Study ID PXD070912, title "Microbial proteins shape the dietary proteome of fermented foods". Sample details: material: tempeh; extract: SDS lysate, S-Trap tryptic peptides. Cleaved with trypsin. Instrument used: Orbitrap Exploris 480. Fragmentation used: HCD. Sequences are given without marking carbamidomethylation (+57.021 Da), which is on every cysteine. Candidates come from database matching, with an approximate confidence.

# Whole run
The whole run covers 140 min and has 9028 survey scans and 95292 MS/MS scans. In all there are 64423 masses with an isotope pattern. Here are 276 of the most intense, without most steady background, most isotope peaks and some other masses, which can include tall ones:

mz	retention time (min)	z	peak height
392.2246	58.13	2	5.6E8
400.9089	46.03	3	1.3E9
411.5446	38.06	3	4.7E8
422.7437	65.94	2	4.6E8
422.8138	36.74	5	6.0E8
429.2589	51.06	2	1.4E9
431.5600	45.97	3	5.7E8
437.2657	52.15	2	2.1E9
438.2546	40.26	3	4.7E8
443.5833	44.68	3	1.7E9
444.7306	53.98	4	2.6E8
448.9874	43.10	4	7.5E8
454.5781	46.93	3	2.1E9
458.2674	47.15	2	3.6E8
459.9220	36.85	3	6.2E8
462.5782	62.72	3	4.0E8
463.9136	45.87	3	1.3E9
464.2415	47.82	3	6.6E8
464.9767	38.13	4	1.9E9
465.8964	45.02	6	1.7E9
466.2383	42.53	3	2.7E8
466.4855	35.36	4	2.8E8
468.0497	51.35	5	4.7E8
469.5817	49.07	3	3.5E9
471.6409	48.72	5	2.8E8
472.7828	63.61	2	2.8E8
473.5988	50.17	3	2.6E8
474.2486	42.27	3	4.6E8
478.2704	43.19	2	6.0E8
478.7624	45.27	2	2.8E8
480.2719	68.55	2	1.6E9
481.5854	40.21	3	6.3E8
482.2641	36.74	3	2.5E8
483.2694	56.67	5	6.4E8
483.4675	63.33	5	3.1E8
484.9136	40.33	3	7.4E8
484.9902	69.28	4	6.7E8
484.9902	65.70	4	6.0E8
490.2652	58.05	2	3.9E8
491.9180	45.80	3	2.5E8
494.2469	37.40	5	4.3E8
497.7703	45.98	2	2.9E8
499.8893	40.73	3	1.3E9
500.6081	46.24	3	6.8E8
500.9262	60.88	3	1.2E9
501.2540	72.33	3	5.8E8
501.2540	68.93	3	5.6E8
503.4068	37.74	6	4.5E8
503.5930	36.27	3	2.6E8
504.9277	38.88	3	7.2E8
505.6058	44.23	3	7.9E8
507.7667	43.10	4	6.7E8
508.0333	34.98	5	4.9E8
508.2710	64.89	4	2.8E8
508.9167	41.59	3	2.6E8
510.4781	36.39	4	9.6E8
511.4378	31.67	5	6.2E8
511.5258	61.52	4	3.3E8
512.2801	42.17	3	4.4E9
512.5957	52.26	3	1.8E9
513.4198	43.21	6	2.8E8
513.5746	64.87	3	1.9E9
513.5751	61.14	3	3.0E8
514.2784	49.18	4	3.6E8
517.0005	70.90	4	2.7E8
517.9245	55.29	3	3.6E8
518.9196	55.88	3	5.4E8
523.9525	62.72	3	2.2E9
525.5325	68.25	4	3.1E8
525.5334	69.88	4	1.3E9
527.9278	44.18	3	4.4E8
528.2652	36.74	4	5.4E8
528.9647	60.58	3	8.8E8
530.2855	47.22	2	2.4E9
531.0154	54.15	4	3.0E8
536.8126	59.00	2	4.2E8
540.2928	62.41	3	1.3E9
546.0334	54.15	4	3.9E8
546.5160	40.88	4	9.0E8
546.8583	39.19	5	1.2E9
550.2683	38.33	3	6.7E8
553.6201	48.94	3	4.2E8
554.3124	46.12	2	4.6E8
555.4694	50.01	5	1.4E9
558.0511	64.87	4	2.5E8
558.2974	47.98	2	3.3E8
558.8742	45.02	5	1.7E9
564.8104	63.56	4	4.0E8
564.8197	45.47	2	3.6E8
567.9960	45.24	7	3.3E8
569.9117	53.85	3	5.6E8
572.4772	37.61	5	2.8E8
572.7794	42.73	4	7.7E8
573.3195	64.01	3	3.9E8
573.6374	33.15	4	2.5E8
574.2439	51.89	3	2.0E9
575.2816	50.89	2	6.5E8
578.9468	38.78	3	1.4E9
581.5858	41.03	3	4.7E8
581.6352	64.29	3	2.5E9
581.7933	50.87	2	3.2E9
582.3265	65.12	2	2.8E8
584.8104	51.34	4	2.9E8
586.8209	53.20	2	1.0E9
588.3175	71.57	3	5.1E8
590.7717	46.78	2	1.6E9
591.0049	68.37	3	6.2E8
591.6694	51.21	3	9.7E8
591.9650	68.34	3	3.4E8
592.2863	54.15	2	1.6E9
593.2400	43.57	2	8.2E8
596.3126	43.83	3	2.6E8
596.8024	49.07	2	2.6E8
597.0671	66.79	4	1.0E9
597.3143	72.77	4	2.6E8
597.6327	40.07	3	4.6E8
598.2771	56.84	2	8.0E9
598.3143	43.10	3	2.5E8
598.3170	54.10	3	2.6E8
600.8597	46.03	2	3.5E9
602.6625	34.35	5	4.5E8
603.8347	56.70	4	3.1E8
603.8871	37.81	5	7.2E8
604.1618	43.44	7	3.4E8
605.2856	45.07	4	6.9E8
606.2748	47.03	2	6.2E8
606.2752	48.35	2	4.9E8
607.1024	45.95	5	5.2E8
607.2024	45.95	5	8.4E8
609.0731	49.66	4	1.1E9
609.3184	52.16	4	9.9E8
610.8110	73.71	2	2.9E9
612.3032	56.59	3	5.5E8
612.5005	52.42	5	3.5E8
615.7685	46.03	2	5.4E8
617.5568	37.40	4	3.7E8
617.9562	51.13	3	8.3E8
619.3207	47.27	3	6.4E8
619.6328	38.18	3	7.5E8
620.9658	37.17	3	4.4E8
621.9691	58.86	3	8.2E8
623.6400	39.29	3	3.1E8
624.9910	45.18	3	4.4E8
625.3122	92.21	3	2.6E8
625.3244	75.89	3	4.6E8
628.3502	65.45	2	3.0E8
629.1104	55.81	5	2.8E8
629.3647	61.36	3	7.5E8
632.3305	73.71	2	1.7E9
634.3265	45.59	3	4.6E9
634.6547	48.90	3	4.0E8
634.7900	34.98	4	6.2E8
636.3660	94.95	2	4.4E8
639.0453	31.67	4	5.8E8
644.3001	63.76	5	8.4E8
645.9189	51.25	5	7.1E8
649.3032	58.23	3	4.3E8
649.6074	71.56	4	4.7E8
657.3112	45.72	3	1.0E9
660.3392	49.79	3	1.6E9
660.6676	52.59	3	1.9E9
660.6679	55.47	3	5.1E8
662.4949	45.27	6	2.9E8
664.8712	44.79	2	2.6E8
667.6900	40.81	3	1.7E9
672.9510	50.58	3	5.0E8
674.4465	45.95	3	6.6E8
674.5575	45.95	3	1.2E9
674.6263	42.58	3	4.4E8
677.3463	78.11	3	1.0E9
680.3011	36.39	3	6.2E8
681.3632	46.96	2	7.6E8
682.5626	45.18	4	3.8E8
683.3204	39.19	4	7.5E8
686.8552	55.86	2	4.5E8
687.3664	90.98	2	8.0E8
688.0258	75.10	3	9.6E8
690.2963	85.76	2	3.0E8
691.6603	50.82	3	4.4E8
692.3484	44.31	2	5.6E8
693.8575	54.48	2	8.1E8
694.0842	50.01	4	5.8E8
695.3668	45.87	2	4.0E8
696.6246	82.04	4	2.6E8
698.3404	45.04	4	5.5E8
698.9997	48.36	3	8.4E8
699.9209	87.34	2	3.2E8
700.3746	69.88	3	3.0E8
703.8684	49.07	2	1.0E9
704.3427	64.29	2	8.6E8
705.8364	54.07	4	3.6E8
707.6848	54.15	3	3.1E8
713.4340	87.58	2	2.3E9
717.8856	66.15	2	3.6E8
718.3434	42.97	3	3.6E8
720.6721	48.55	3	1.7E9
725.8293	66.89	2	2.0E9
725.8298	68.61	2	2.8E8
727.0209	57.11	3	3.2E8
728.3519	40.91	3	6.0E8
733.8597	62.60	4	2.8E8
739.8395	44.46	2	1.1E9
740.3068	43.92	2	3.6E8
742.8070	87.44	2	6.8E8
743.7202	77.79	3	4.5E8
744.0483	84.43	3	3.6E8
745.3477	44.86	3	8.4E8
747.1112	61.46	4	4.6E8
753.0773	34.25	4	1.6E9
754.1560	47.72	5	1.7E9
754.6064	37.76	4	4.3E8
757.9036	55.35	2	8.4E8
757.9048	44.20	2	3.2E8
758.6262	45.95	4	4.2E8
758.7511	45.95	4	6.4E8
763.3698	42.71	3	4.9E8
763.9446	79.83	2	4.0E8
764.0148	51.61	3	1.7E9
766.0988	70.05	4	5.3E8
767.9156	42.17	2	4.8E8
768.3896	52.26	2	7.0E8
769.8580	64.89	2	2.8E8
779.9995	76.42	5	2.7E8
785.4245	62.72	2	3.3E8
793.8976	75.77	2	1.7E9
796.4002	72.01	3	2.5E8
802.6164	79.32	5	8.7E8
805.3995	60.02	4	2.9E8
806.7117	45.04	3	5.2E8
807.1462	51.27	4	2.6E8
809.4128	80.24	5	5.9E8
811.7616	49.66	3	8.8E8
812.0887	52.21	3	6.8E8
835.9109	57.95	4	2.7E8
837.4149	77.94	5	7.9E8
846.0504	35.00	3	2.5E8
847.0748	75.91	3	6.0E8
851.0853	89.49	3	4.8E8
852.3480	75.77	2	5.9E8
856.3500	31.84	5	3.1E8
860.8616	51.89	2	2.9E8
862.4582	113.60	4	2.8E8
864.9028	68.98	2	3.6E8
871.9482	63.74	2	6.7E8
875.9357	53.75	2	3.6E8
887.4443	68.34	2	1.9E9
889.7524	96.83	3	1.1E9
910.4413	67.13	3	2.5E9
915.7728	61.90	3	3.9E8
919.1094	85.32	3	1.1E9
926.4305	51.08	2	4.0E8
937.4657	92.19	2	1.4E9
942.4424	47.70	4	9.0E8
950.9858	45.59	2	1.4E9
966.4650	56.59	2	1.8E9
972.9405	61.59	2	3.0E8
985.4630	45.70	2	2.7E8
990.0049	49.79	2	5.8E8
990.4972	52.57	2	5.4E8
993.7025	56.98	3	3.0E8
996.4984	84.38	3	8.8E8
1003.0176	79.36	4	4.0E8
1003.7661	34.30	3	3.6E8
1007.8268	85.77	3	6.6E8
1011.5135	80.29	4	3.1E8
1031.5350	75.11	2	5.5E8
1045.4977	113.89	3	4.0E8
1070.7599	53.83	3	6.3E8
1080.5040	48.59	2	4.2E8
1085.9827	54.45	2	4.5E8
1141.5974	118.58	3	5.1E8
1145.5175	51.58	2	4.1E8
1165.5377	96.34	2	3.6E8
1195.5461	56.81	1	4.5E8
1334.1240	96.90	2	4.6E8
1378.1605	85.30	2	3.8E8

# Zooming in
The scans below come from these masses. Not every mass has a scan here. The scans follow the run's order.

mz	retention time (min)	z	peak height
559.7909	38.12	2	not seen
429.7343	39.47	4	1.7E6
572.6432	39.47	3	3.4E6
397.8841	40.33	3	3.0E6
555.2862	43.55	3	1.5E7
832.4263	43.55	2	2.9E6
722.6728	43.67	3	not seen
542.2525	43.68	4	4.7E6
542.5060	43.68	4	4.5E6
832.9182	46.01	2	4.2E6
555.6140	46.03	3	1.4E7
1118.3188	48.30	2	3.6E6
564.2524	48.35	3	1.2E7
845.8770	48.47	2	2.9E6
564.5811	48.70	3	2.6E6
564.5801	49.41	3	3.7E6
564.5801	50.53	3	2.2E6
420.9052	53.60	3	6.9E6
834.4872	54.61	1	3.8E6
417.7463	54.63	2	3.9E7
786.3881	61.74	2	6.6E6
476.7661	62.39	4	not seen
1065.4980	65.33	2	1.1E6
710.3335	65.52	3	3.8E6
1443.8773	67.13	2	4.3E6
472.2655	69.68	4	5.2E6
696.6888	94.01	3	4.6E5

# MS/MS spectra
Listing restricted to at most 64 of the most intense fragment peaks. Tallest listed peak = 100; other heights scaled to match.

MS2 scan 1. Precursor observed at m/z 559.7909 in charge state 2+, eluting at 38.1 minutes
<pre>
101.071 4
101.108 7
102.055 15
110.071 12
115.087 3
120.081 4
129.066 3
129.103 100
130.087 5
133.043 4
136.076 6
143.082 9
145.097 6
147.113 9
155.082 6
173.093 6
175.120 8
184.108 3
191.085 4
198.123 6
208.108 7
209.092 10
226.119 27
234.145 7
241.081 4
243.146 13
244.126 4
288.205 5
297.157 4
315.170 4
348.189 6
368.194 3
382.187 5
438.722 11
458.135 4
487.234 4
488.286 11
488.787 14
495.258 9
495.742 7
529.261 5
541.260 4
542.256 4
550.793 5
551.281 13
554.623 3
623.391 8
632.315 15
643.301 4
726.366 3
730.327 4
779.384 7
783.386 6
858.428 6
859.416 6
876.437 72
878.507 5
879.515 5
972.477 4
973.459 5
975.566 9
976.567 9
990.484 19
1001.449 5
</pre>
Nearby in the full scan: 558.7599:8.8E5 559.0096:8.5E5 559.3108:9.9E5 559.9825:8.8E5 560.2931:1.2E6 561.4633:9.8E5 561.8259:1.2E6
Annotated peaks:
147.113 → y1
234.145 → y2
348.189 → y3
495.258 → y4
632.315 → y5
779.384 → y6
876.437 → y7
438.722 → y7++
990.484 → y8
495.742 → y8++
243.146 → b2
972.477 → b8
129.103 → y1-H2O
130.087 → y1-NH3
858.428 → y7-H2O
859.416 → y7-NH3
973.459 → y8-NH3
487.234 → y8-NH3++
226.119 → b2-NH3
101.108 → a1
551.281 → parent-NH3++
382.187 → internal-PFH
643.301 → internal-PFHFN
730.327 → internal-PFHFNS
110.071 → H immonium
120.081 → F immonium
Proposed peptides:
* KNPFHFNSK - 99%

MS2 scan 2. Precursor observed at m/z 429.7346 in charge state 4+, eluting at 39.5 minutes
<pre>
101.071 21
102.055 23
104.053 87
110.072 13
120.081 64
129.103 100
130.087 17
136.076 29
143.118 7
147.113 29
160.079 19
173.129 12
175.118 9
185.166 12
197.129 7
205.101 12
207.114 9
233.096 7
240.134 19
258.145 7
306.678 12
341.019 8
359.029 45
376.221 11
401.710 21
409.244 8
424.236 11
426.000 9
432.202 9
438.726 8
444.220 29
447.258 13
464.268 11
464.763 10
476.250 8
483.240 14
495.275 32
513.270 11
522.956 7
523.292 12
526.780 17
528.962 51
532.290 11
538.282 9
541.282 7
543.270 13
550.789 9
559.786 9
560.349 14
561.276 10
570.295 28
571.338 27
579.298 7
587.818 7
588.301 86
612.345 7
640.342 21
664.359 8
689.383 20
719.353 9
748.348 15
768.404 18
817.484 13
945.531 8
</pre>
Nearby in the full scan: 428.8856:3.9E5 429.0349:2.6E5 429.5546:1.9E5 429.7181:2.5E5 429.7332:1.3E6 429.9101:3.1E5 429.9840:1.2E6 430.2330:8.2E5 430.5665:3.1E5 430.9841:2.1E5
Annotated peaks:
147.113 → y1
376.221 → y3
447.258 → y4
560.349 → y5
689.383 → y6
817.484 → y7
409.244 → y7++
945.531 → y8
571.338 → y10++
495.275 → y13+++
528.962 → y14+++
233.096 → b2
129.103 → y1-H2O
130.087 → y1-NH3
258.145 → y2-NH3
464.268 → y8-H2O++
464.763 → y8-NH3++
205.101 → a2
444.220 → internal-TARD
101.071 → Q immonium
102.055 → E immonium
104.053 → M immonium
Proposed peptides:
* MTARDPVQKELATQK - 99%

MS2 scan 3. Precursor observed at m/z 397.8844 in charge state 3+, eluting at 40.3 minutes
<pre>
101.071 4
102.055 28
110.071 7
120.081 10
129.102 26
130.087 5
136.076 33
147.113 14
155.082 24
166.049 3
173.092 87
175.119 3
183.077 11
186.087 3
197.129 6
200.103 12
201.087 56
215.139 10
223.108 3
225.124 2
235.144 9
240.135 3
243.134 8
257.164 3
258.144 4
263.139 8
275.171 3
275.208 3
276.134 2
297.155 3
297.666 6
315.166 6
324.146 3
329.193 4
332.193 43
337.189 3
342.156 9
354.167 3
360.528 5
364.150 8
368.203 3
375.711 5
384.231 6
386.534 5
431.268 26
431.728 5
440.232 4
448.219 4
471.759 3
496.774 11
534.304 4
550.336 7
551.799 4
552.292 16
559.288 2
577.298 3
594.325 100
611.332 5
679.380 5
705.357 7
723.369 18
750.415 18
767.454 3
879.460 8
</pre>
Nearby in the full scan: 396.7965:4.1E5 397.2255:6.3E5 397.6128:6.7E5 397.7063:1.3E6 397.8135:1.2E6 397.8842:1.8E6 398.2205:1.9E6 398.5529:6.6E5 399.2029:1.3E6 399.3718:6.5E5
Annotated peaks:
147.113 → y1
275.208 → y2
550.336 → y4
679.380 → y5
750.415 → y6
375.711 → y6++
879.460 → y7
440.232 → y7++
496.774 → y8++
200.103 → b2
129.102 → y1-H2O
130.087 → y1-NH3
551.799 → y9-H2O++
552.292 → y9-NH3++
183.077 → b2-NH3
101.071 → Q immonium
102.055 → E immonium
120.081 → F immonium
Proposed peptides:
* AQLEAEFQKK - 99%

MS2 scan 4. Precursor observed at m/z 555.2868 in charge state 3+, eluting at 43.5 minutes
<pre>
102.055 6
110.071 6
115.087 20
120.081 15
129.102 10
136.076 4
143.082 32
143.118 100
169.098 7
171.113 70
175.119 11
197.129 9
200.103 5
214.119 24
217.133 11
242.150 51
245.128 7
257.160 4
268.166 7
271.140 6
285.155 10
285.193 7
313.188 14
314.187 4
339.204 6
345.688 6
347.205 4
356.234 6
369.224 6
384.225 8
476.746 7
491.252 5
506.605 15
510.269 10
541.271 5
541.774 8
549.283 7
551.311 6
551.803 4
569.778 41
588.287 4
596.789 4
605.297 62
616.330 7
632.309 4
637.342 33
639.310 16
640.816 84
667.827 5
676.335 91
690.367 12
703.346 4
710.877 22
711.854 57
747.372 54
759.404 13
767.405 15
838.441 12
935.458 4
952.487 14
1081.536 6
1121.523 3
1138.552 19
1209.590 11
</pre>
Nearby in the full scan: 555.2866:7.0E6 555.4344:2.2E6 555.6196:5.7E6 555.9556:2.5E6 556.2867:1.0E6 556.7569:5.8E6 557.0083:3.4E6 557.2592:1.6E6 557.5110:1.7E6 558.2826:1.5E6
Annotated peaks:
175.119 → y1
347.205 → y3
510.269 → y4
639.310 → y5
767.405 → y6
838.441 → y7
952.487 → y8
476.746 → y8++
1081.536 → y9
541.271 → y9++
1138.552 → y10
569.778 → y10++
1209.590 → y11
605.297 → y11++
640.816 → y12++
676.335 → y13++
711.854 → y14++
747.372 → y15++
171.113 → b2
242.150 → b3
313.188 → b4
384.225 → b5
935.458 → y8-NH3
1121.523 → y10-NH3
596.789 → y11-NH3++
632.309 → y12-NH3++
667.827 → y13-NH3++
703.346 → y14-NH3++
143.118 → a2
285.193 → a4
549.283 → parent-H2O+++
115.087 → internal-AA-CO
143.082 → internal-AA
200.103 → internal-AAG
214.119 → internal-AAA
271.140 → internal-AAAG
285.155 → internal-AAAA
102.055 → E immonium
136.076 → Y immonium
Proposed peptides:
* GLAAAAAGENAKEYTAR - 99%

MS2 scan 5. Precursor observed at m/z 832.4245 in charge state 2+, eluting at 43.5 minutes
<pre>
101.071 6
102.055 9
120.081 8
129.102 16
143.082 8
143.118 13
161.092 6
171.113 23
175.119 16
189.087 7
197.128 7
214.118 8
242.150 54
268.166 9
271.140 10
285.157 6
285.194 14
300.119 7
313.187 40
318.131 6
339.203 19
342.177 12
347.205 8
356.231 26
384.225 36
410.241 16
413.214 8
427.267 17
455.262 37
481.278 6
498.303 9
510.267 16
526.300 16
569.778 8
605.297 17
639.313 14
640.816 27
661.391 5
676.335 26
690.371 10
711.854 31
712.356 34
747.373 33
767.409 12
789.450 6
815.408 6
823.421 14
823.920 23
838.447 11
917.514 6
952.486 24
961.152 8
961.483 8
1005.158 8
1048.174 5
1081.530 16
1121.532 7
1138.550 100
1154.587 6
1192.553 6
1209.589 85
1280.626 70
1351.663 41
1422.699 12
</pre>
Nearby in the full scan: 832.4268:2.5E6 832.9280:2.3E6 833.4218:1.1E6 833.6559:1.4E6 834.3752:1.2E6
Same neutral mass as scan 4, in a different charge state and at about the same time. The peaks in common include that scan's y10, y10++, y11, y11++, y12++, y13++, y14++ and y15++.
Annotated peaks:
175.119 → y1
347.205 → y3
510.267 → y4
639.313 → y5
767.409 → y6
838.447 → y7
952.486 → y8
1081.530 → y9
1138.550 → y10
569.778 → y10++
1209.589 → y11
605.297 → y11++
1280.626 → y12
640.816 → y12++
1351.663 → y13
676.335 → y13++
1422.699 → y14
711.854 → y14++
747.373 → y15++
171.113 → b2
242.150 → b3
313.187 → b4
384.225 → b5
455.262 → b6
526.300 → b7
1154.587 → b13
1121.532 → y10-NH3
1192.553 → y11-NH3
143.118 → a2
285.194 → a4
356.231 → a5
427.267 → a6
498.303 → a7
823.421 → parent-H2O++
143.082 → internal-AA
214.118 → internal-AAA
271.140 → internal-AAAG
285.157 → internal-AAAA
102.055 → E immonium
712.356 → y14++ isotope
823.920 → parent-H2O++ isotope
Proposed peptides:
* GLAAAAAGENAKEYTAR - 99%

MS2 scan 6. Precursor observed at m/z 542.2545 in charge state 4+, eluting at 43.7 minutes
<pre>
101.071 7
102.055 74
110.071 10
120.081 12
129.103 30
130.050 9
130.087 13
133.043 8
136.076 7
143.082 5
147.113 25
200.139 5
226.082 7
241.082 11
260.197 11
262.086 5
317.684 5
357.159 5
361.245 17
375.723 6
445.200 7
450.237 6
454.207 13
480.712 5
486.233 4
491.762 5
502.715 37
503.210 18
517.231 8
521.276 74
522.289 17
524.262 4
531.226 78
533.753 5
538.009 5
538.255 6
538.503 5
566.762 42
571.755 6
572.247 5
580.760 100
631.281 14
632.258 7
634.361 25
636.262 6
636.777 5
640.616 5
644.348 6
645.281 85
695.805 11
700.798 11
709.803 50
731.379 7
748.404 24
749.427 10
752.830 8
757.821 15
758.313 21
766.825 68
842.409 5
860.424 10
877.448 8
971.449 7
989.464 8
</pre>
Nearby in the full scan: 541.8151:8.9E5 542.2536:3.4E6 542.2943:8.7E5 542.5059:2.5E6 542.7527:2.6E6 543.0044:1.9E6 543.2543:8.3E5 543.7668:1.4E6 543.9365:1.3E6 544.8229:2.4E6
Annotated peaks:
147.113 → y1
260.197 → y2
361.245 → y3
521.276 → y4
634.361 → y5
317.684 → y5++
748.404 → y6
877.448 → y7
445.200 → b7++
502.715 → b8++
531.226 → b9++
580.760 → b10++
645.281 → b11++
709.803 → b12++
766.825 → b13++
129.103 → y1-H2O
130.087 → y1-NH3
731.379 → y6-NH3
860.424 → y7-NH3
989.464 → y8-NH3
571.755 → b10-H2O++
572.247 → b10-NH3++
700.798 → b12-H2O++
757.821 → b13-H2O++
758.313 → b13-NH3++
102.055 → a1
262.086 → internal-CT
133.043 → C(cam) immonium
Proposed peptides:
* ERGCETRN[Deamidated]GVEENICTLK - 98%

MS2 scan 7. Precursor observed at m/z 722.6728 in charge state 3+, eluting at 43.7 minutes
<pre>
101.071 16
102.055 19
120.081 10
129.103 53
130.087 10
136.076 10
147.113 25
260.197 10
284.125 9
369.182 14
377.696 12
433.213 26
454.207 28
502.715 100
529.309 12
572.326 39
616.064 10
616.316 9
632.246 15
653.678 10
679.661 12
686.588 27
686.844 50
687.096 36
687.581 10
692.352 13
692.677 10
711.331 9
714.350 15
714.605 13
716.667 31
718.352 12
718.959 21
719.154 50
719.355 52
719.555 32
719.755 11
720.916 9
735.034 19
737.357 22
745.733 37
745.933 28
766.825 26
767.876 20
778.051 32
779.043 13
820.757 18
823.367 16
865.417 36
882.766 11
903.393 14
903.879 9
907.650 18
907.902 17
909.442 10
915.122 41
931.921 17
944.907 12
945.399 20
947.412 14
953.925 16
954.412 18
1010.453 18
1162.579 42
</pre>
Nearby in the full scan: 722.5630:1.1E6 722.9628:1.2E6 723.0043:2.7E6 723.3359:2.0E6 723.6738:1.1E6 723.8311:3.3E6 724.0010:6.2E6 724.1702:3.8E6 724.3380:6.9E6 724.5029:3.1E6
Same neutral mass as scan 6, in a different charge state and at about the same time. Shared peaks include scan 6's b8++, b13++, y1 and y2.
Annotated peaks:
147.113 → y1
260.197 → y2
1162.579 → y10
767.876 → y13++
632.246 → b5
502.715 → b8++
766.825 → b13++
823.367 → b14++
1010.453 → b17++
129.103 → y1-H2O
130.087 → y1-NH3
931.921 → y16-H2O++
944.907 → b16-H2O++
945.399 → b16-NH3++
102.055 → a1
716.667 → parent-H2O+++
Proposed peptides:
* ERGCETRN[Deamidated]GVEENICTLK - 85%

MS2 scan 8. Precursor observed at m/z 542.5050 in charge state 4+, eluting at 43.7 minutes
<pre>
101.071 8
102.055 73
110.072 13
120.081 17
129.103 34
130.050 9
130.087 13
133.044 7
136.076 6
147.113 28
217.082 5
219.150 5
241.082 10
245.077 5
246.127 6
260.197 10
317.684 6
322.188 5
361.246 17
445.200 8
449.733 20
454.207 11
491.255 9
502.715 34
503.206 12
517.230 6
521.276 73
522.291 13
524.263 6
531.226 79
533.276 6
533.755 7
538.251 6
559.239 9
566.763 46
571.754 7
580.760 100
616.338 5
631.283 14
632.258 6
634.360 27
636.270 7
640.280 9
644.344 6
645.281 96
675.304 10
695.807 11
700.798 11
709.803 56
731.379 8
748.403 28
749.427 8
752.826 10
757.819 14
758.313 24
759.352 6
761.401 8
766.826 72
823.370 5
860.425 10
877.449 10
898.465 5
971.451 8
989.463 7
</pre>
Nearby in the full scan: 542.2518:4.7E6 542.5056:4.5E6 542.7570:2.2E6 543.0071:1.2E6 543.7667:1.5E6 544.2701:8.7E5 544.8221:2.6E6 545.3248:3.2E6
Annotated peaks:
147.113 → y1
260.197 → y2
361.246 → y3
521.276 → y4
634.360 → y5
317.684 → y5++
748.403 → y6
877.449 → y7
503.206 → b4
445.200 → b7++
502.715 → b8++
531.226 → b9++
580.760 → b10++
645.281 → b11++
709.803 → b12++
766.826 → b13++
823.370 → b14++
636.270 → b16+++
129.103 → y1-H2O
130.087 → y1-NH3
731.379 → y6-NH3
860.425 → y7-NH3
989.463 → y8-NH3
571.754 → b10-H2O++
700.798 → b12-H2O++
757.819 → b13-H2O++
758.313 → b13-NH3++
102.055 → a1
133.044 → C(cam) immonium
Proposed peptides:
* ERGCETRN[Deamidated]GVEENICTLK at M+1 - 90%

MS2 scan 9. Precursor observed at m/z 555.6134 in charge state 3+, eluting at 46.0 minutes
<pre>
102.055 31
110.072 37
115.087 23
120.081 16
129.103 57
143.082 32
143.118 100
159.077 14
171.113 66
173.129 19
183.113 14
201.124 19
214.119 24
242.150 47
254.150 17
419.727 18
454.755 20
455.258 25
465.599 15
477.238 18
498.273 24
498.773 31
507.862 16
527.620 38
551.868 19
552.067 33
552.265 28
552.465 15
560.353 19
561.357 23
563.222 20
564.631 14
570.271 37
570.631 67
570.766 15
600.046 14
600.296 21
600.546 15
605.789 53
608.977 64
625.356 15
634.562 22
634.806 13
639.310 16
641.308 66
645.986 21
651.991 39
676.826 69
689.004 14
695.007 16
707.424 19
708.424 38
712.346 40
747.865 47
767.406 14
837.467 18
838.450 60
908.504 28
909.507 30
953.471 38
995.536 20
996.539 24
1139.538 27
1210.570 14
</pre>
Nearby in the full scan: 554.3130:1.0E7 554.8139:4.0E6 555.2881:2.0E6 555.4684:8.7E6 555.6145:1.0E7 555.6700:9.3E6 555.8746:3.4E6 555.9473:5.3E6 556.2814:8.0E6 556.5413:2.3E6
Relative to scan 4, this peptide measures about 0.98 Da heavier. The peaks in common include that scan's b2, b3, y5, y6 and y7. Moved by the same mass, divided by the ion's charge: that scan's y8 to 953.471, y8++ to 477.238, y10 to 1139.538, y10++ to 570.271, y11 to 1210.570.
Annotated peaks:
639.310 → y5
767.406 → y6
838.450 → y7
419.727 → y7++
953.471 → y8
477.238 → y8++
1139.538 → y10
570.271 → y10++
1210.570 → y11
605.789 → y11++
641.308 → y12++
676.826 → y13++
712.346 → y14++
747.865 → y15++
171.113 → b2
242.150 → b3
455.258 → b6
143.118 → a2
115.087 → internal-AA-CO
143.082 → internal-AA
214.119 → internal-AAA
102.055 → E immonium
Proposed peptides:
* GLAAAAAGEN[Deamidated]AKEYTAR - 99%

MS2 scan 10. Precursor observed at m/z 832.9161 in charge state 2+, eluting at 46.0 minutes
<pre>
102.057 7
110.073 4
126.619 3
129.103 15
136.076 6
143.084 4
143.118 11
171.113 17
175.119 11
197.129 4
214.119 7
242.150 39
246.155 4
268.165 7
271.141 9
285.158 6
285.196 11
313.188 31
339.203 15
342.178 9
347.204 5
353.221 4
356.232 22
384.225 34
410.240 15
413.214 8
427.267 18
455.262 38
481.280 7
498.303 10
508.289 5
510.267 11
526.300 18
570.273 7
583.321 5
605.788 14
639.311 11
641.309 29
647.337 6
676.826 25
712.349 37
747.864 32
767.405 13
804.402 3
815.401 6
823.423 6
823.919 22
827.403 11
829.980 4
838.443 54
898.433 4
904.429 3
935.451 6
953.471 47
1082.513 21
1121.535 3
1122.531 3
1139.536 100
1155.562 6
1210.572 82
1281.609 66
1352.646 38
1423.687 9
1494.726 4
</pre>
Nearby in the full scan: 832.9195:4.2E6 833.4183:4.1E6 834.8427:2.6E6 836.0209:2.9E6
The same neutral mass as scan 9, in a different charge state and at about the same time. Shared peaks include scan 9's y8, y10, y10++, y11, y11++, y12++, y13++ and y15++.
Annotated peaks:
175.119 → y1
246.155 → y2
347.204 → y3
510.267 → y4
639.311 → y5
767.405 → y6
838.443 → y7
953.471 → y8
1082.513 → y9
1139.536 → y10
570.273 → y10++
1210.572 → y11
605.788 → y11++
1281.609 → y12
641.309 → y12++
1352.646 → y13
676.826 → y13++
1423.687 → y14
1494.726 → y15
747.864 → y15++
804.402 → y16++
171.113 → b2
242.150 → b3
313.188 → b4
384.225 → b5
455.262 → b6
526.300 → b7
583.321 → b8
898.433 → b11
1155.562 → b13
935.451 → y8-H2O
508.289 → b7-H2O
143.118 → a2
356.232 → a5
427.267 → a6
498.303 → a7
823.919 → parent-H2O++
214.119 → internal-AAA
271.141 → internal-AAAG
285.158 → internal-AAAA
136.076 → Y immonium
Proposed peptides:
* GLAAAAAGEN[Deamidated]AKEYTAR - 99%

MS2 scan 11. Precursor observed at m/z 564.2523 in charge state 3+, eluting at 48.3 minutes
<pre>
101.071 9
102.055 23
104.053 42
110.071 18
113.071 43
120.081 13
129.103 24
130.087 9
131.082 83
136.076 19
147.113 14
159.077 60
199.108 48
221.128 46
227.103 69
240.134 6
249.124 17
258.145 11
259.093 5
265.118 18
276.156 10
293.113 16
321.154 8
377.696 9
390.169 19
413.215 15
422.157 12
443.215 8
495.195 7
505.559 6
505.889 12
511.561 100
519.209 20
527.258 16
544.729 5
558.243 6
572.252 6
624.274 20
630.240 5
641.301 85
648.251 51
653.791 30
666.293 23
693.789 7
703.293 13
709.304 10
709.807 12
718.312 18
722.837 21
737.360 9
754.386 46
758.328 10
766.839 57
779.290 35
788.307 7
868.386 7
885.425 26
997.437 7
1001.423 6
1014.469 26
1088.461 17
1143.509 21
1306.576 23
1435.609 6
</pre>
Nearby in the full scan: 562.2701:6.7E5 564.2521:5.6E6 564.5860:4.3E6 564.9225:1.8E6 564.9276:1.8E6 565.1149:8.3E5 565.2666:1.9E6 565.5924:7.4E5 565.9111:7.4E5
Annotated peaks:
147.113 → y1
276.156 → y2
413.215 → y3
527.258 → y4
641.301 → y5
321.154 → y5++
754.386 → y6
377.696 → y6++
885.425 → y7
443.215 → y7++
1014.469 → y8
1143.509 → y9
1306.576 → y10
653.791 → y10++
1435.609 → y11
718.312 → y11++
766.839 → y12++
511.561 → y12+++
159.077 → b2
129.103 → y1-H2O
130.087 → y1-NH3
258.145 → y2-H2O
624.274 → y5-NH3
737.360 → y6-NH3
997.437 → y8-NH3
709.304 → y11-H2O++
758.328 → y12-NH3++
788.307 → b7-H2O
131.082 → a2
558.243 → parent-H2O+++
199.108 → internal-TP
227.103 → internal-PE
259.093 → internal-EE
265.118 → internal-EY-CO
293.113 → internal-EY
390.169 → internal-PEY
422.157 → internal-EYE
495.195 → internal-NNHE
519.209 → internal-PEYE
648.251 → internal-PEYEE
779.290 → internal-PEYEEM
102.055 → E immonium
104.053 → M immonium
110.071 → H immonium
136.076 → Y immonium
709.807 → y11-H2O++ isotope
Proposed peptides:
* GTPEYEEMINNHEK - 99%

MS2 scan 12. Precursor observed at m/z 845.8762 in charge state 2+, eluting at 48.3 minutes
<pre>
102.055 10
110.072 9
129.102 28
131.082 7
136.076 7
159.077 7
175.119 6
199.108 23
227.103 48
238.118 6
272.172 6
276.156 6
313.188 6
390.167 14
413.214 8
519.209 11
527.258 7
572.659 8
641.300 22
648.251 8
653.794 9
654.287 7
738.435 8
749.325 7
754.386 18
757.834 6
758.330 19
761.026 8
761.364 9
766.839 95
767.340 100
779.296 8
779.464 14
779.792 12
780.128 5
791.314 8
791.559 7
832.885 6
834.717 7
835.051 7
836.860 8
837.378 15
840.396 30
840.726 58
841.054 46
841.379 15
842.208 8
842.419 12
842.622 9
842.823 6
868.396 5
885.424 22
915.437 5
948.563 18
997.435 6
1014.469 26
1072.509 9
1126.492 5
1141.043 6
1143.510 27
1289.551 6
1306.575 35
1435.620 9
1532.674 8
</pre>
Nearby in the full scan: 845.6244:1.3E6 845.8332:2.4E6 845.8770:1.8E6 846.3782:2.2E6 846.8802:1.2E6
Same neutral mass as scan 11, in a different charge state and at about the same time. Recurring here: scan 11's y6, y7, y8, y9, y10, y10++, y11 and y12++.
Annotated peaks:
276.156 → y2
413.214 → y3
527.258 → y4
641.300 → y5
754.386 → y6
885.424 → y7
1014.469 → y8
1143.510 → y9
1306.575 → y10
653.794 → y10++
1435.620 → y11
1532.674 → y12
766.839 → y12++
159.077 → b2
129.102 → y1-H2O
868.396 → y7-NH3
997.435 → y8-NH3
1126.492 → y9-NH3
1289.551 → y10-NH3
757.834 → y12-H2O++
758.330 → y12-NH3++
238.118 → b3-H2O
131.082 → a2
390.167 → internal-PEY
519.209 → internal-PEYE
648.251 → internal-PEYEE
779.296 → internal-PEYEEM
102.055 → E immonium
110.072 → H immonium
136.076 → Y immonium
767.340 → y12++ isotope
Proposed peptides:
* GTPEYEEMINNHEK - 99%

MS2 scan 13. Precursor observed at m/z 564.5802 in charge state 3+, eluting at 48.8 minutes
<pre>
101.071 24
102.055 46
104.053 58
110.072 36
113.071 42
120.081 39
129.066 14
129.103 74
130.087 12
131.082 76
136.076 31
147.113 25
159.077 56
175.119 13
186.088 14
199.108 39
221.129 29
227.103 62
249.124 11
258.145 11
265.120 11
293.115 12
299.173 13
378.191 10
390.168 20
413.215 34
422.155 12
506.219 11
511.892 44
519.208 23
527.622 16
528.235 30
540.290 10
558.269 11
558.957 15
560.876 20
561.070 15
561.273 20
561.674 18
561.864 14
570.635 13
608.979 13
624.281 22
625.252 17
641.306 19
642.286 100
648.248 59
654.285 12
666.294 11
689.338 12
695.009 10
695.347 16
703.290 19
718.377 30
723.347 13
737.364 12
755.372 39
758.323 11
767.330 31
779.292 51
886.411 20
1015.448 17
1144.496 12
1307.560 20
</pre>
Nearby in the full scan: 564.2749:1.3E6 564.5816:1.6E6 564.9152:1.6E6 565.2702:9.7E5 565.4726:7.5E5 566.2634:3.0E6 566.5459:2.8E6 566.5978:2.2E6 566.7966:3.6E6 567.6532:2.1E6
Relative to scan 12, this peptide measures about 0.98 Da heavier. Recurring here: scan 12's b2 and y3. Moved by the same mass: that scan's y5 to 642.286, y6 to 755.372, y7 to 886.411, y8 to 1015.448, y9 to 1144.496.
Annotated peaks:
147.113 → y1
413.215 → y3
642.286 → y5
755.372 → y6
378.191 → y6++
886.411 → y7
1015.448 → y8
1144.496 → y9
1307.560 → y10
654.285 → y10++
767.330 → y12++
511.892 → y12+++
159.077 → b2
129.103 → y1-H2O
130.087 → y1-NH3
258.145 → y2-H2O
624.281 → y5-H2O
737.364 → y6-H2O
758.323 → y12-H2O++
131.082 → a2
199.108 → internal-TP
227.103 → internal-PE
265.120 → internal-EY-CO
293.115 → internal-EY
390.168 → internal-PEY
422.155 → internal-EYE
519.208 → internal-PEYE
648.248 → internal-PEYEE
779.292 → internal-PEYEEM
102.055 → E immonium
104.053 → M immonium
110.072 → H immonium
136.076 → Y immonium
Proposed peptides:
* GTPEYEEMINN[Deamidated]HEK - 90%
* GTPEYEEMIN[Deamidated]NHEK - 10%
Localization is not certain.

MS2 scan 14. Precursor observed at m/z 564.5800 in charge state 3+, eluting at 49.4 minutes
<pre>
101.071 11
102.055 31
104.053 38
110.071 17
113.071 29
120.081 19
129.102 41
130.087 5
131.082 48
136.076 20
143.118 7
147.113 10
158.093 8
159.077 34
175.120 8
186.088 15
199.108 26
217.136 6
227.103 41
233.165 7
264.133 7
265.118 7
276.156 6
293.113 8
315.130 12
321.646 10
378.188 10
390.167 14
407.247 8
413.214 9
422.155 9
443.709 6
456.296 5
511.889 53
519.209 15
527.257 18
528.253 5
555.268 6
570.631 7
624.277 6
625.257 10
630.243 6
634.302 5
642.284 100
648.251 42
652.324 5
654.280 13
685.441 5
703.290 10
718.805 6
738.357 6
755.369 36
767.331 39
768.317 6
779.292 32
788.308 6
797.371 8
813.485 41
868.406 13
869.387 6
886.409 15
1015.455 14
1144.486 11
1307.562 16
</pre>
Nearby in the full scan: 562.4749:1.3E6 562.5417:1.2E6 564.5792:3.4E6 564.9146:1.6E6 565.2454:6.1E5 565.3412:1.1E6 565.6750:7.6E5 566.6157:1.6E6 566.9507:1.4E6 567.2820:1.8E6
Same precursor as scan 13. A modification may sit on another residue here, which would move the fragments between the two sites. Shared peaks include scan 13's y6++, y7, y8, y9, y10, y10++, y12++ and y12+++.
Annotated peaks:
147.113 → y1
276.156 → y2
413.214 → y3
527.257 → y4
264.133 → y4++
642.284 → y5
321.646 → y5++
755.369 → y6
378.188 → y6++
886.409 → y7
443.709 → y7++
1015.455 → y8
1144.486 → y9
1307.562 → y10
654.280 → y10++
718.805 → y11++
767.331 → y12++
511.889 → y12+++
159.077 → b2
129.102 → y1-H2O
130.087 → y1-NH3
624.277 → y5-H2O
625.257 → y5-NH3
868.406 → y7-H2O
869.387 → y7-NH3
788.308 → b7-H2O
131.082 → a2
199.108 → internal-TP
227.103 → internal-PE
265.118 → internal-EY-CO
293.113 → internal-EY
390.167 → internal-PEY
422.155 → internal-EYE
519.209 → internal-PEYE
648.251 → internal-PEYEE
779.292 → internal-PEYEEM
102.055 → E immonium
104.053 → M immonium
110.071 → H immonium
136.076 → Y immonium
Proposed peptides:
* GTPEYEEMIN[Deamidated]NHEK - 98%

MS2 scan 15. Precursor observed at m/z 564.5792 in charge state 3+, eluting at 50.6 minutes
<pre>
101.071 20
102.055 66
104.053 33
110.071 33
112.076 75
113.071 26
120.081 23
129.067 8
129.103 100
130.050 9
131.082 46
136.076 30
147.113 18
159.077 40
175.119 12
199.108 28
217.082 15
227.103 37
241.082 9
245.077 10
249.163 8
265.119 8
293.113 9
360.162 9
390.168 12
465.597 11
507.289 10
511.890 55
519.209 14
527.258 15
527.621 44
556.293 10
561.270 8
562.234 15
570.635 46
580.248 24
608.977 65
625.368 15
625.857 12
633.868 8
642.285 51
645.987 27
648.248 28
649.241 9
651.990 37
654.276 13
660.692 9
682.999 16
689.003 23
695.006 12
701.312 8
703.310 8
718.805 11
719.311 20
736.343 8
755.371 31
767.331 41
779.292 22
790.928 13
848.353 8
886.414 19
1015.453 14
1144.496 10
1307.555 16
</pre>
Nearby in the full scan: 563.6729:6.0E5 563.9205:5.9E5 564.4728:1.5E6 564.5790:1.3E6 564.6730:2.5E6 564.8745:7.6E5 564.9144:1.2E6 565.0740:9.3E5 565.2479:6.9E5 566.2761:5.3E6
The same precursor as scan 14. Recurring here: that scan's y6, y7, y8, y9, y10, y11++, y12++ and y12+++.
Annotated peaks:
147.113 → y1
527.258 → y4
642.285 → y5
755.371 → y6
886.414 → y7
1015.453 → y8
1144.496 → y9
1307.555 → y10
718.805 → y11++
767.331 → y12++
511.890 → y12+++
159.077 → b2
129.103 → y1-H2O
131.082 → a2
360.162 → internal-MIN[Deamidated]
390.168 → internal-PEY
519.209 → internal-PEYE
648.248 → internal-PEYEE
779.292 → internal-PEYEEM
102.055 → E immonium
104.053 → M immonium
110.071 → H immonium
136.076 → Y immonium
Proposed peptides:
* GTPEYEEMIN[Deamidated]NHEK - 95%

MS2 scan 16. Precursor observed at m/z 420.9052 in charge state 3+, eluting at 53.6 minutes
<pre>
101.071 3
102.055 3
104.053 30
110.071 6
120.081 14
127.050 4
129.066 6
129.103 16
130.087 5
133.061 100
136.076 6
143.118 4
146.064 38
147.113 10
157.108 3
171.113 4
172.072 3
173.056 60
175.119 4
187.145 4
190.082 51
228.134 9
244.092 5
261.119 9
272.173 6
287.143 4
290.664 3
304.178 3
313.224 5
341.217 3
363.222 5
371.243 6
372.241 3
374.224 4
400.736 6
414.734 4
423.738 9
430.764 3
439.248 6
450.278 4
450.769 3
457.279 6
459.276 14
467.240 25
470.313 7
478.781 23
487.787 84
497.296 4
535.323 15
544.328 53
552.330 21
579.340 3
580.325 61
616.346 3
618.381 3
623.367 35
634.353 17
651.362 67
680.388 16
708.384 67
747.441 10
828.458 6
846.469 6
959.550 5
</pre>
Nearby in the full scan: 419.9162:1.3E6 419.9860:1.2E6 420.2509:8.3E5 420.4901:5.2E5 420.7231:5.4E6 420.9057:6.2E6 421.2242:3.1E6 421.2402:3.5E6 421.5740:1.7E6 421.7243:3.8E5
Annotated peaks:
147.113 → y1
497.296 → y4
634.353 → y5
747.441 → y6
374.224 → y6++
430.764 → y7++
459.276 → y8++
487.787 → y9++
544.328 → y10++
363.222 → y10+++
287.143 → b2
129.103 → y1-H2O
130.087 → y1-NH3
146.064 → a1
228.134 → internal-LGG
341.217 → internal-LGGL
104.053 → M immonium
110.071 → H immonium
Proposed peptides:
* [Acetyl]-MLGGLLHRGHK - 99%

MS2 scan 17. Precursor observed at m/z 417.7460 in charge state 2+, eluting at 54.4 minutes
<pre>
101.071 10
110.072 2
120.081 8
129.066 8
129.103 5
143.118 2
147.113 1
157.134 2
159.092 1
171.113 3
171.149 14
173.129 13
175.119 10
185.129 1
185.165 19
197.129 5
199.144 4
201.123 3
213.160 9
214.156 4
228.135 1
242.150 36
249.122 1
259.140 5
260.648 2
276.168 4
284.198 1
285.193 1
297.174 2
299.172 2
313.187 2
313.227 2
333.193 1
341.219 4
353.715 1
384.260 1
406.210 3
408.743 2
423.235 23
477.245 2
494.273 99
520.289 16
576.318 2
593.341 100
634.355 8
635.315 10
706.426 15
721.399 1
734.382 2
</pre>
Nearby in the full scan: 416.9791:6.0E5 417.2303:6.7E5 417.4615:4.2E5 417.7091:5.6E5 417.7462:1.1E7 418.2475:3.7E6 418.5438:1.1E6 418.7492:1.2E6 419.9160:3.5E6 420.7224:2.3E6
Annotated peaks:
175.119 → y1
276.168 → y2
423.235 → y3
494.273 → y4
593.341 → y5
297.174 → y5++
706.426 → y6
353.715 → y6++
129.066 → b2
242.150 → b3
341.219 → b4
259.140 → y2-NH3
406.210 → y3-NH3
477.245 → y4-NH3
576.318 → y5-NH3
101.071 → a2
214.156 → a3
408.743 → parent-H2O++
143.118 → internal-VA-CO
157.134 → internal-AI-CO
171.113 → internal-VA
185.129 → internal-AI
185.165 → internal-IV-CO
213.160 → internal-IV
249.122 → internal-FT
284.198 → internal-AIV
120.081 → F immonium
Proposed peptides:
* GAIVAFTR - 90%

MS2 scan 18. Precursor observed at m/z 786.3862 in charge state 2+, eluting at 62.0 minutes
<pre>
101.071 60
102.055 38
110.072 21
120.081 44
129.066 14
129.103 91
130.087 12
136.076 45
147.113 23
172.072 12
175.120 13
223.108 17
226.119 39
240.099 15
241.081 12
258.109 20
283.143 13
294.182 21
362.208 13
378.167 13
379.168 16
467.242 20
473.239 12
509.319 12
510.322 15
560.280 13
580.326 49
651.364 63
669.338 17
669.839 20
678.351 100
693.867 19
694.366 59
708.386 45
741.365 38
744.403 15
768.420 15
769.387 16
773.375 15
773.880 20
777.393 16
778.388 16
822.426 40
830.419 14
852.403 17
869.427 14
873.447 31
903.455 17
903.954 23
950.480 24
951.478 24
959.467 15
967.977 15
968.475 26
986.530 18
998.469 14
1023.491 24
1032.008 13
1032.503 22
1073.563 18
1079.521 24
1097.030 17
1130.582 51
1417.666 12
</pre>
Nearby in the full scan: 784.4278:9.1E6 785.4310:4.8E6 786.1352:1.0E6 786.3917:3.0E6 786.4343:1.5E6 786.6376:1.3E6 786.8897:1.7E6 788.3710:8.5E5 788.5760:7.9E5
Annotated peaks:
175.120 → y1
560.280 → y5
744.403 → y7
873.447 → y8
986.530 → y9
1073.563 → y10
1130.582 → y11
678.351 → y13++
669.839 → y13-NH3++
101.071 → Q immonium
102.055 → E immonium
Proposed peptides:
* DTPQGSIEALQAGER - 99%
Another precursor seems to contribute: RFYLAGNQEQEFLKYQQEQGGHQSQK/4 at m/z 786.13, with y1 147.113, b3 467.242, b4 580.326, b5 651.364, b6 708.386, y7 741.365, b7 822.426, y8 869.427, y9 998.469

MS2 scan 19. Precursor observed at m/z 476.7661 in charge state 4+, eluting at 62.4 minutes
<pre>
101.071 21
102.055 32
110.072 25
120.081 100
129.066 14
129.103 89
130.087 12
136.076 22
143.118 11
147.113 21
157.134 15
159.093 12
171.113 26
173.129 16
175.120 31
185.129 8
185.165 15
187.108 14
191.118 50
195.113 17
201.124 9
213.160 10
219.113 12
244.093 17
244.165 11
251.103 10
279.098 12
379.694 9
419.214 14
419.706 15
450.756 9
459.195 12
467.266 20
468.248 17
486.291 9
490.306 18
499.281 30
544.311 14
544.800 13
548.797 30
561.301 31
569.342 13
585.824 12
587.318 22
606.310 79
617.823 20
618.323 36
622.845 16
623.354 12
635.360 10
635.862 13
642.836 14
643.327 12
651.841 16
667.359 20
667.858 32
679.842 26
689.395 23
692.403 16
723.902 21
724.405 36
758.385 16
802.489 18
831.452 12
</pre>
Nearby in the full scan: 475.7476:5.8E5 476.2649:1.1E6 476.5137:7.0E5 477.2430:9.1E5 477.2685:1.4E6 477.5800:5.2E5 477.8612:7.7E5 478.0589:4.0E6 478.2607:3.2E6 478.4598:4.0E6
Annotated peaks:
175.120 → y1
544.311 → y10++
617.823 → y11++
667.359 → y12++
723.902 → y13++
171.113 → b2
585.824 → y11-CH4SO++
635.360 → y12-CH4SO++
143.118 → a2
110.072 → H immonium
136.076 → Y immonium
618.323 → y11++ isotope
635.862 → y12-CH4SO++ isotope
667.858 → y12++ isotope
724.405 → y13++ isotope
Proposed peptides:
* LGADVLVM[Oxidation]GSHGYGLIKR at M+2 - 75%

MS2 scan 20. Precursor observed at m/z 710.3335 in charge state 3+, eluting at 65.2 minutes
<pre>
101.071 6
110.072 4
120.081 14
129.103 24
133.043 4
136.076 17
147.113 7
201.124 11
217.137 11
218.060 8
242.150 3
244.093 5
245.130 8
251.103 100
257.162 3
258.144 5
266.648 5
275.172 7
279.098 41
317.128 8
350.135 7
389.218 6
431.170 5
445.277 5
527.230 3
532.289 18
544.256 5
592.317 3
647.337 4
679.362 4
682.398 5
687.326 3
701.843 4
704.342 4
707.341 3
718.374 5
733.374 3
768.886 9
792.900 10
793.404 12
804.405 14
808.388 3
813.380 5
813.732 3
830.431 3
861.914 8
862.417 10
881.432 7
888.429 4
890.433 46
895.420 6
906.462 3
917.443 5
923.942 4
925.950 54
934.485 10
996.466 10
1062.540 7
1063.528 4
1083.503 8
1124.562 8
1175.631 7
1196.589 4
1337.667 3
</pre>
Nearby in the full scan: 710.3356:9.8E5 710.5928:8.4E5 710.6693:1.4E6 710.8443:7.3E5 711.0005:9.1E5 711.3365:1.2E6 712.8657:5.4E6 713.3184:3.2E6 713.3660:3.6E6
Annotated peaks:
147.113 → y1
275.172 → y2
445.277 → y4
647.337 → y6
718.374 → y7
881.432 → y8
996.466 → y9
1124.562 → y10
1337.667 → y12
733.374 → y13++
768.886 → y14++
804.405 → y15++
861.914 → y16++
890.433 → y17++
925.950 → y18++
279.098 → b2
350.135 → b3
129.103 → y1-H2O
257.162 → y2-H2O
258.144 → y2-NH3
917.443 → y18-NH3++
251.103 → a2
244.093 → internal-AGD
101.071 → Q immonium
136.076 → Y immonium
862.417 → y16++ isotope
Proposed peptides:
* DYAGDAAQNVKDYASDAVQK - 99%

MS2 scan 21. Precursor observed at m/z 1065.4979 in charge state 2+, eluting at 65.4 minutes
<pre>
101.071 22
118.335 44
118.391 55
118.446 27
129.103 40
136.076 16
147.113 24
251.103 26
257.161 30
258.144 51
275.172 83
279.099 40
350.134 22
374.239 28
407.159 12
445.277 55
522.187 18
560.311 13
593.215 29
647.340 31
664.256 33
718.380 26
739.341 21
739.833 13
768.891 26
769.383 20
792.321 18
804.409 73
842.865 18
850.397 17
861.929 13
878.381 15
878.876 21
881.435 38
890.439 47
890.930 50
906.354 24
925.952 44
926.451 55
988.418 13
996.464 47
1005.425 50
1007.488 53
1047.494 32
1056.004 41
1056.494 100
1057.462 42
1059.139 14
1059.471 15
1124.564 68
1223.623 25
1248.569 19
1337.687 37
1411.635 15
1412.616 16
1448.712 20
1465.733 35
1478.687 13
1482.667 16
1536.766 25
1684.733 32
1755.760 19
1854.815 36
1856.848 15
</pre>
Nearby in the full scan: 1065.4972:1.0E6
Annotated peaks:
147.113 → y1
275.172 → y2
374.239 → y3
445.277 → y4
560.311 → y5
647.340 → y6
718.380 → y7
881.435 → y8
996.464 → y9
1124.564 → y10
1223.623 → y11
1337.687 → y12
1465.733 → y13
1536.766 → y14
768.891 → y14++
804.409 → y15++
861.929 → y16++
890.439 → y17++
925.952 → y18++
1007.488 → y19++
279.099 → b2
350.134 → b3
407.159 → b4
522.187 → b5
593.215 → b6
664.256 → b7
792.321 → b8
906.354 → b9
1005.425 → b10
1248.569 → b12
1411.635 → b13
1482.667 → b14
1684.733 → b16
842.865 → b16++
1755.760 → b17
878.381 → b17++
1854.815 → b18
129.103 → y1-H2O
257.161 → y2-H2O
258.144 → y2-NH3
1448.712 → y13-NH3
988.418 → b10-NH3
251.103 → a2
1056.004 → parent-H2O++
1056.494 → parent-NH3++
101.071 → Q immonium
136.076 → Y immonium
878.876 → b17++ isotope
926.451 → y18++ isotope
Proposed peptides:
* DYAGDAAQNVKDYASDAVQK at M+1 - 99%

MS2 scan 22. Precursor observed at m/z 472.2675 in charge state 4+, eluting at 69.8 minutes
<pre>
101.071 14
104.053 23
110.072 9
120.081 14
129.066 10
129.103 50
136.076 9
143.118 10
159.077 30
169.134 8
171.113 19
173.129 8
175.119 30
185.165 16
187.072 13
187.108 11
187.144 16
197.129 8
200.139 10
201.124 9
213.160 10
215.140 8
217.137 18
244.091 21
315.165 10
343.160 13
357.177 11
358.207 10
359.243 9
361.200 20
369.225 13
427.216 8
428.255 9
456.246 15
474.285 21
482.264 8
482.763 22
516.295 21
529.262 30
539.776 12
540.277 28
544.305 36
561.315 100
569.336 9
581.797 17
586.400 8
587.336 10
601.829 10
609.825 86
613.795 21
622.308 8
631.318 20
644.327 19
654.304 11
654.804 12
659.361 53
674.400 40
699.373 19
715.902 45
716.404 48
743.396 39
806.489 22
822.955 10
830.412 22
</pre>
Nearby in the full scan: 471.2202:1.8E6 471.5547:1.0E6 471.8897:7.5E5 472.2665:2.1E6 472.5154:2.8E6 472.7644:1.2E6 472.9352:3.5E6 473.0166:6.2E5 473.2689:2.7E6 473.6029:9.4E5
Annotated peaks:
175.119 → y1
586.400 → y5
806.489 → y7
544.305 → y10++
609.825 → y11++
659.361 → y12++
715.902 → y13++
822.955 → y15++
171.113 → b2
357.177 → b4
456.246 → b5
569.336 → b6
200.139 → y3-NH3++
143.118 → a2
244.091 → internal-GAD
343.160 → internal-GADV
104.053 → M immonium
110.072 → H immonium
136.076 → Y immonium
716.404 → y13++ isotope
Proposed peptides:
* LGADVLVMGSHGYGLIKR - 90%

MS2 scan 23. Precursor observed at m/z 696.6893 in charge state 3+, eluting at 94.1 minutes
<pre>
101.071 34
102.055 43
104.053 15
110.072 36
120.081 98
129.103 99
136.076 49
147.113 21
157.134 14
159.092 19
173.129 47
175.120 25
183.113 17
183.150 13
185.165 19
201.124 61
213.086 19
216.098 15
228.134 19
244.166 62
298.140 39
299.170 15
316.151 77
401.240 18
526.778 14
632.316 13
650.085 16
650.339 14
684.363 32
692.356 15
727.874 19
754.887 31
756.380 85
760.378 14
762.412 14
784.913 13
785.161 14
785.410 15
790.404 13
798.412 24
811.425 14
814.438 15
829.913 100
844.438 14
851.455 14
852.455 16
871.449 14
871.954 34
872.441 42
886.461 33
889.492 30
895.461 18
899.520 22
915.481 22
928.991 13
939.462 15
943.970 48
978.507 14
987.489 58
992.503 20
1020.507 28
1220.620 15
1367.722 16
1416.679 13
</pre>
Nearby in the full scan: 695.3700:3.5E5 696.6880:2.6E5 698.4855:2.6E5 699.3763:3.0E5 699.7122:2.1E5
Annotated peaks:
147.113 → y1
244.166 → y2
1020.507 → y8
1220.620 → y10
727.874 → y12++
756.380 → y13++
829.913 → y14++
886.461 → y15++
943.970 → y16++
987.489 → y17++
201.124 → b2
316.151 → b3
129.103 → y1-H2O
183.113 → b2-H2O
298.140 → b3-H2O
173.129 → a2
216.098 → internal-SQ
101.071 → Q immonium
102.055 → E immonium
120.081 → F immonium
Proposed peptides:
* LSDLFGSFSIFSQREEPK at M+1 - 99%

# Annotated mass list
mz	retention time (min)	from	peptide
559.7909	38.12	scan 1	KNPFHFNSK
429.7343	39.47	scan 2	MTARDPVQKELATQK
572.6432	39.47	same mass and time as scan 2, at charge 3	MTARDPVQKELATQK
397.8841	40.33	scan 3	AQLEAEFQKK
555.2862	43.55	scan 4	GLAAAAAGENAKEYTAR
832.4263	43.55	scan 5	GLAAAAAGENAKEYTAR
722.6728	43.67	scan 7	ERGCETRN[Deamidated]GVEENICTLK
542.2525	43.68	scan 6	ERGCETRN[Deamidated]GVEENICTLK
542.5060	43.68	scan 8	ERGCETRN[Deamidated]GVEENICTLK at M+1
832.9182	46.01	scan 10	GLAAAAAGEN[Deamidated]AKEYTAR
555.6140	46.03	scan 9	GLAAAAAGEN[Deamidated]AKEYTAR
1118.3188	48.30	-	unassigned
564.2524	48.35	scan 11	GTPEYEEMINNHEK
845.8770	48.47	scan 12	GTPEYEEMINNHEK
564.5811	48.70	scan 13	GTPEYEEMINN[Deamidated]HEK (site uncertain)
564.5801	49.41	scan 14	GTPEYEEMIN[Deamidated]NHEK
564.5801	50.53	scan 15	GTPEYEEMIN[Deamidated]NHEK
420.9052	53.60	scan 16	[Acetyl]-MLGGLLHRGHK
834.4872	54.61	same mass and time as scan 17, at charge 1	GAIVAFTR
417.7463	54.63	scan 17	GAIVAFTR
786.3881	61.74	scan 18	DTPQGSIEALQAGER
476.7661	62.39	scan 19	LGADVLVM[Oxidation]GSHGYGLIKR at M+2 (uncertain)
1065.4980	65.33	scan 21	DYAGDAAQNVKDYASDAVQK at M+1
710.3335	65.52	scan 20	DYAGDAAQNVKDYASDAVQK
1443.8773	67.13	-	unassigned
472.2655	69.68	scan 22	LGADVLVMGSHGYGLIKR
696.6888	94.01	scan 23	LSDLFGSFSIFSQREEPK at M+1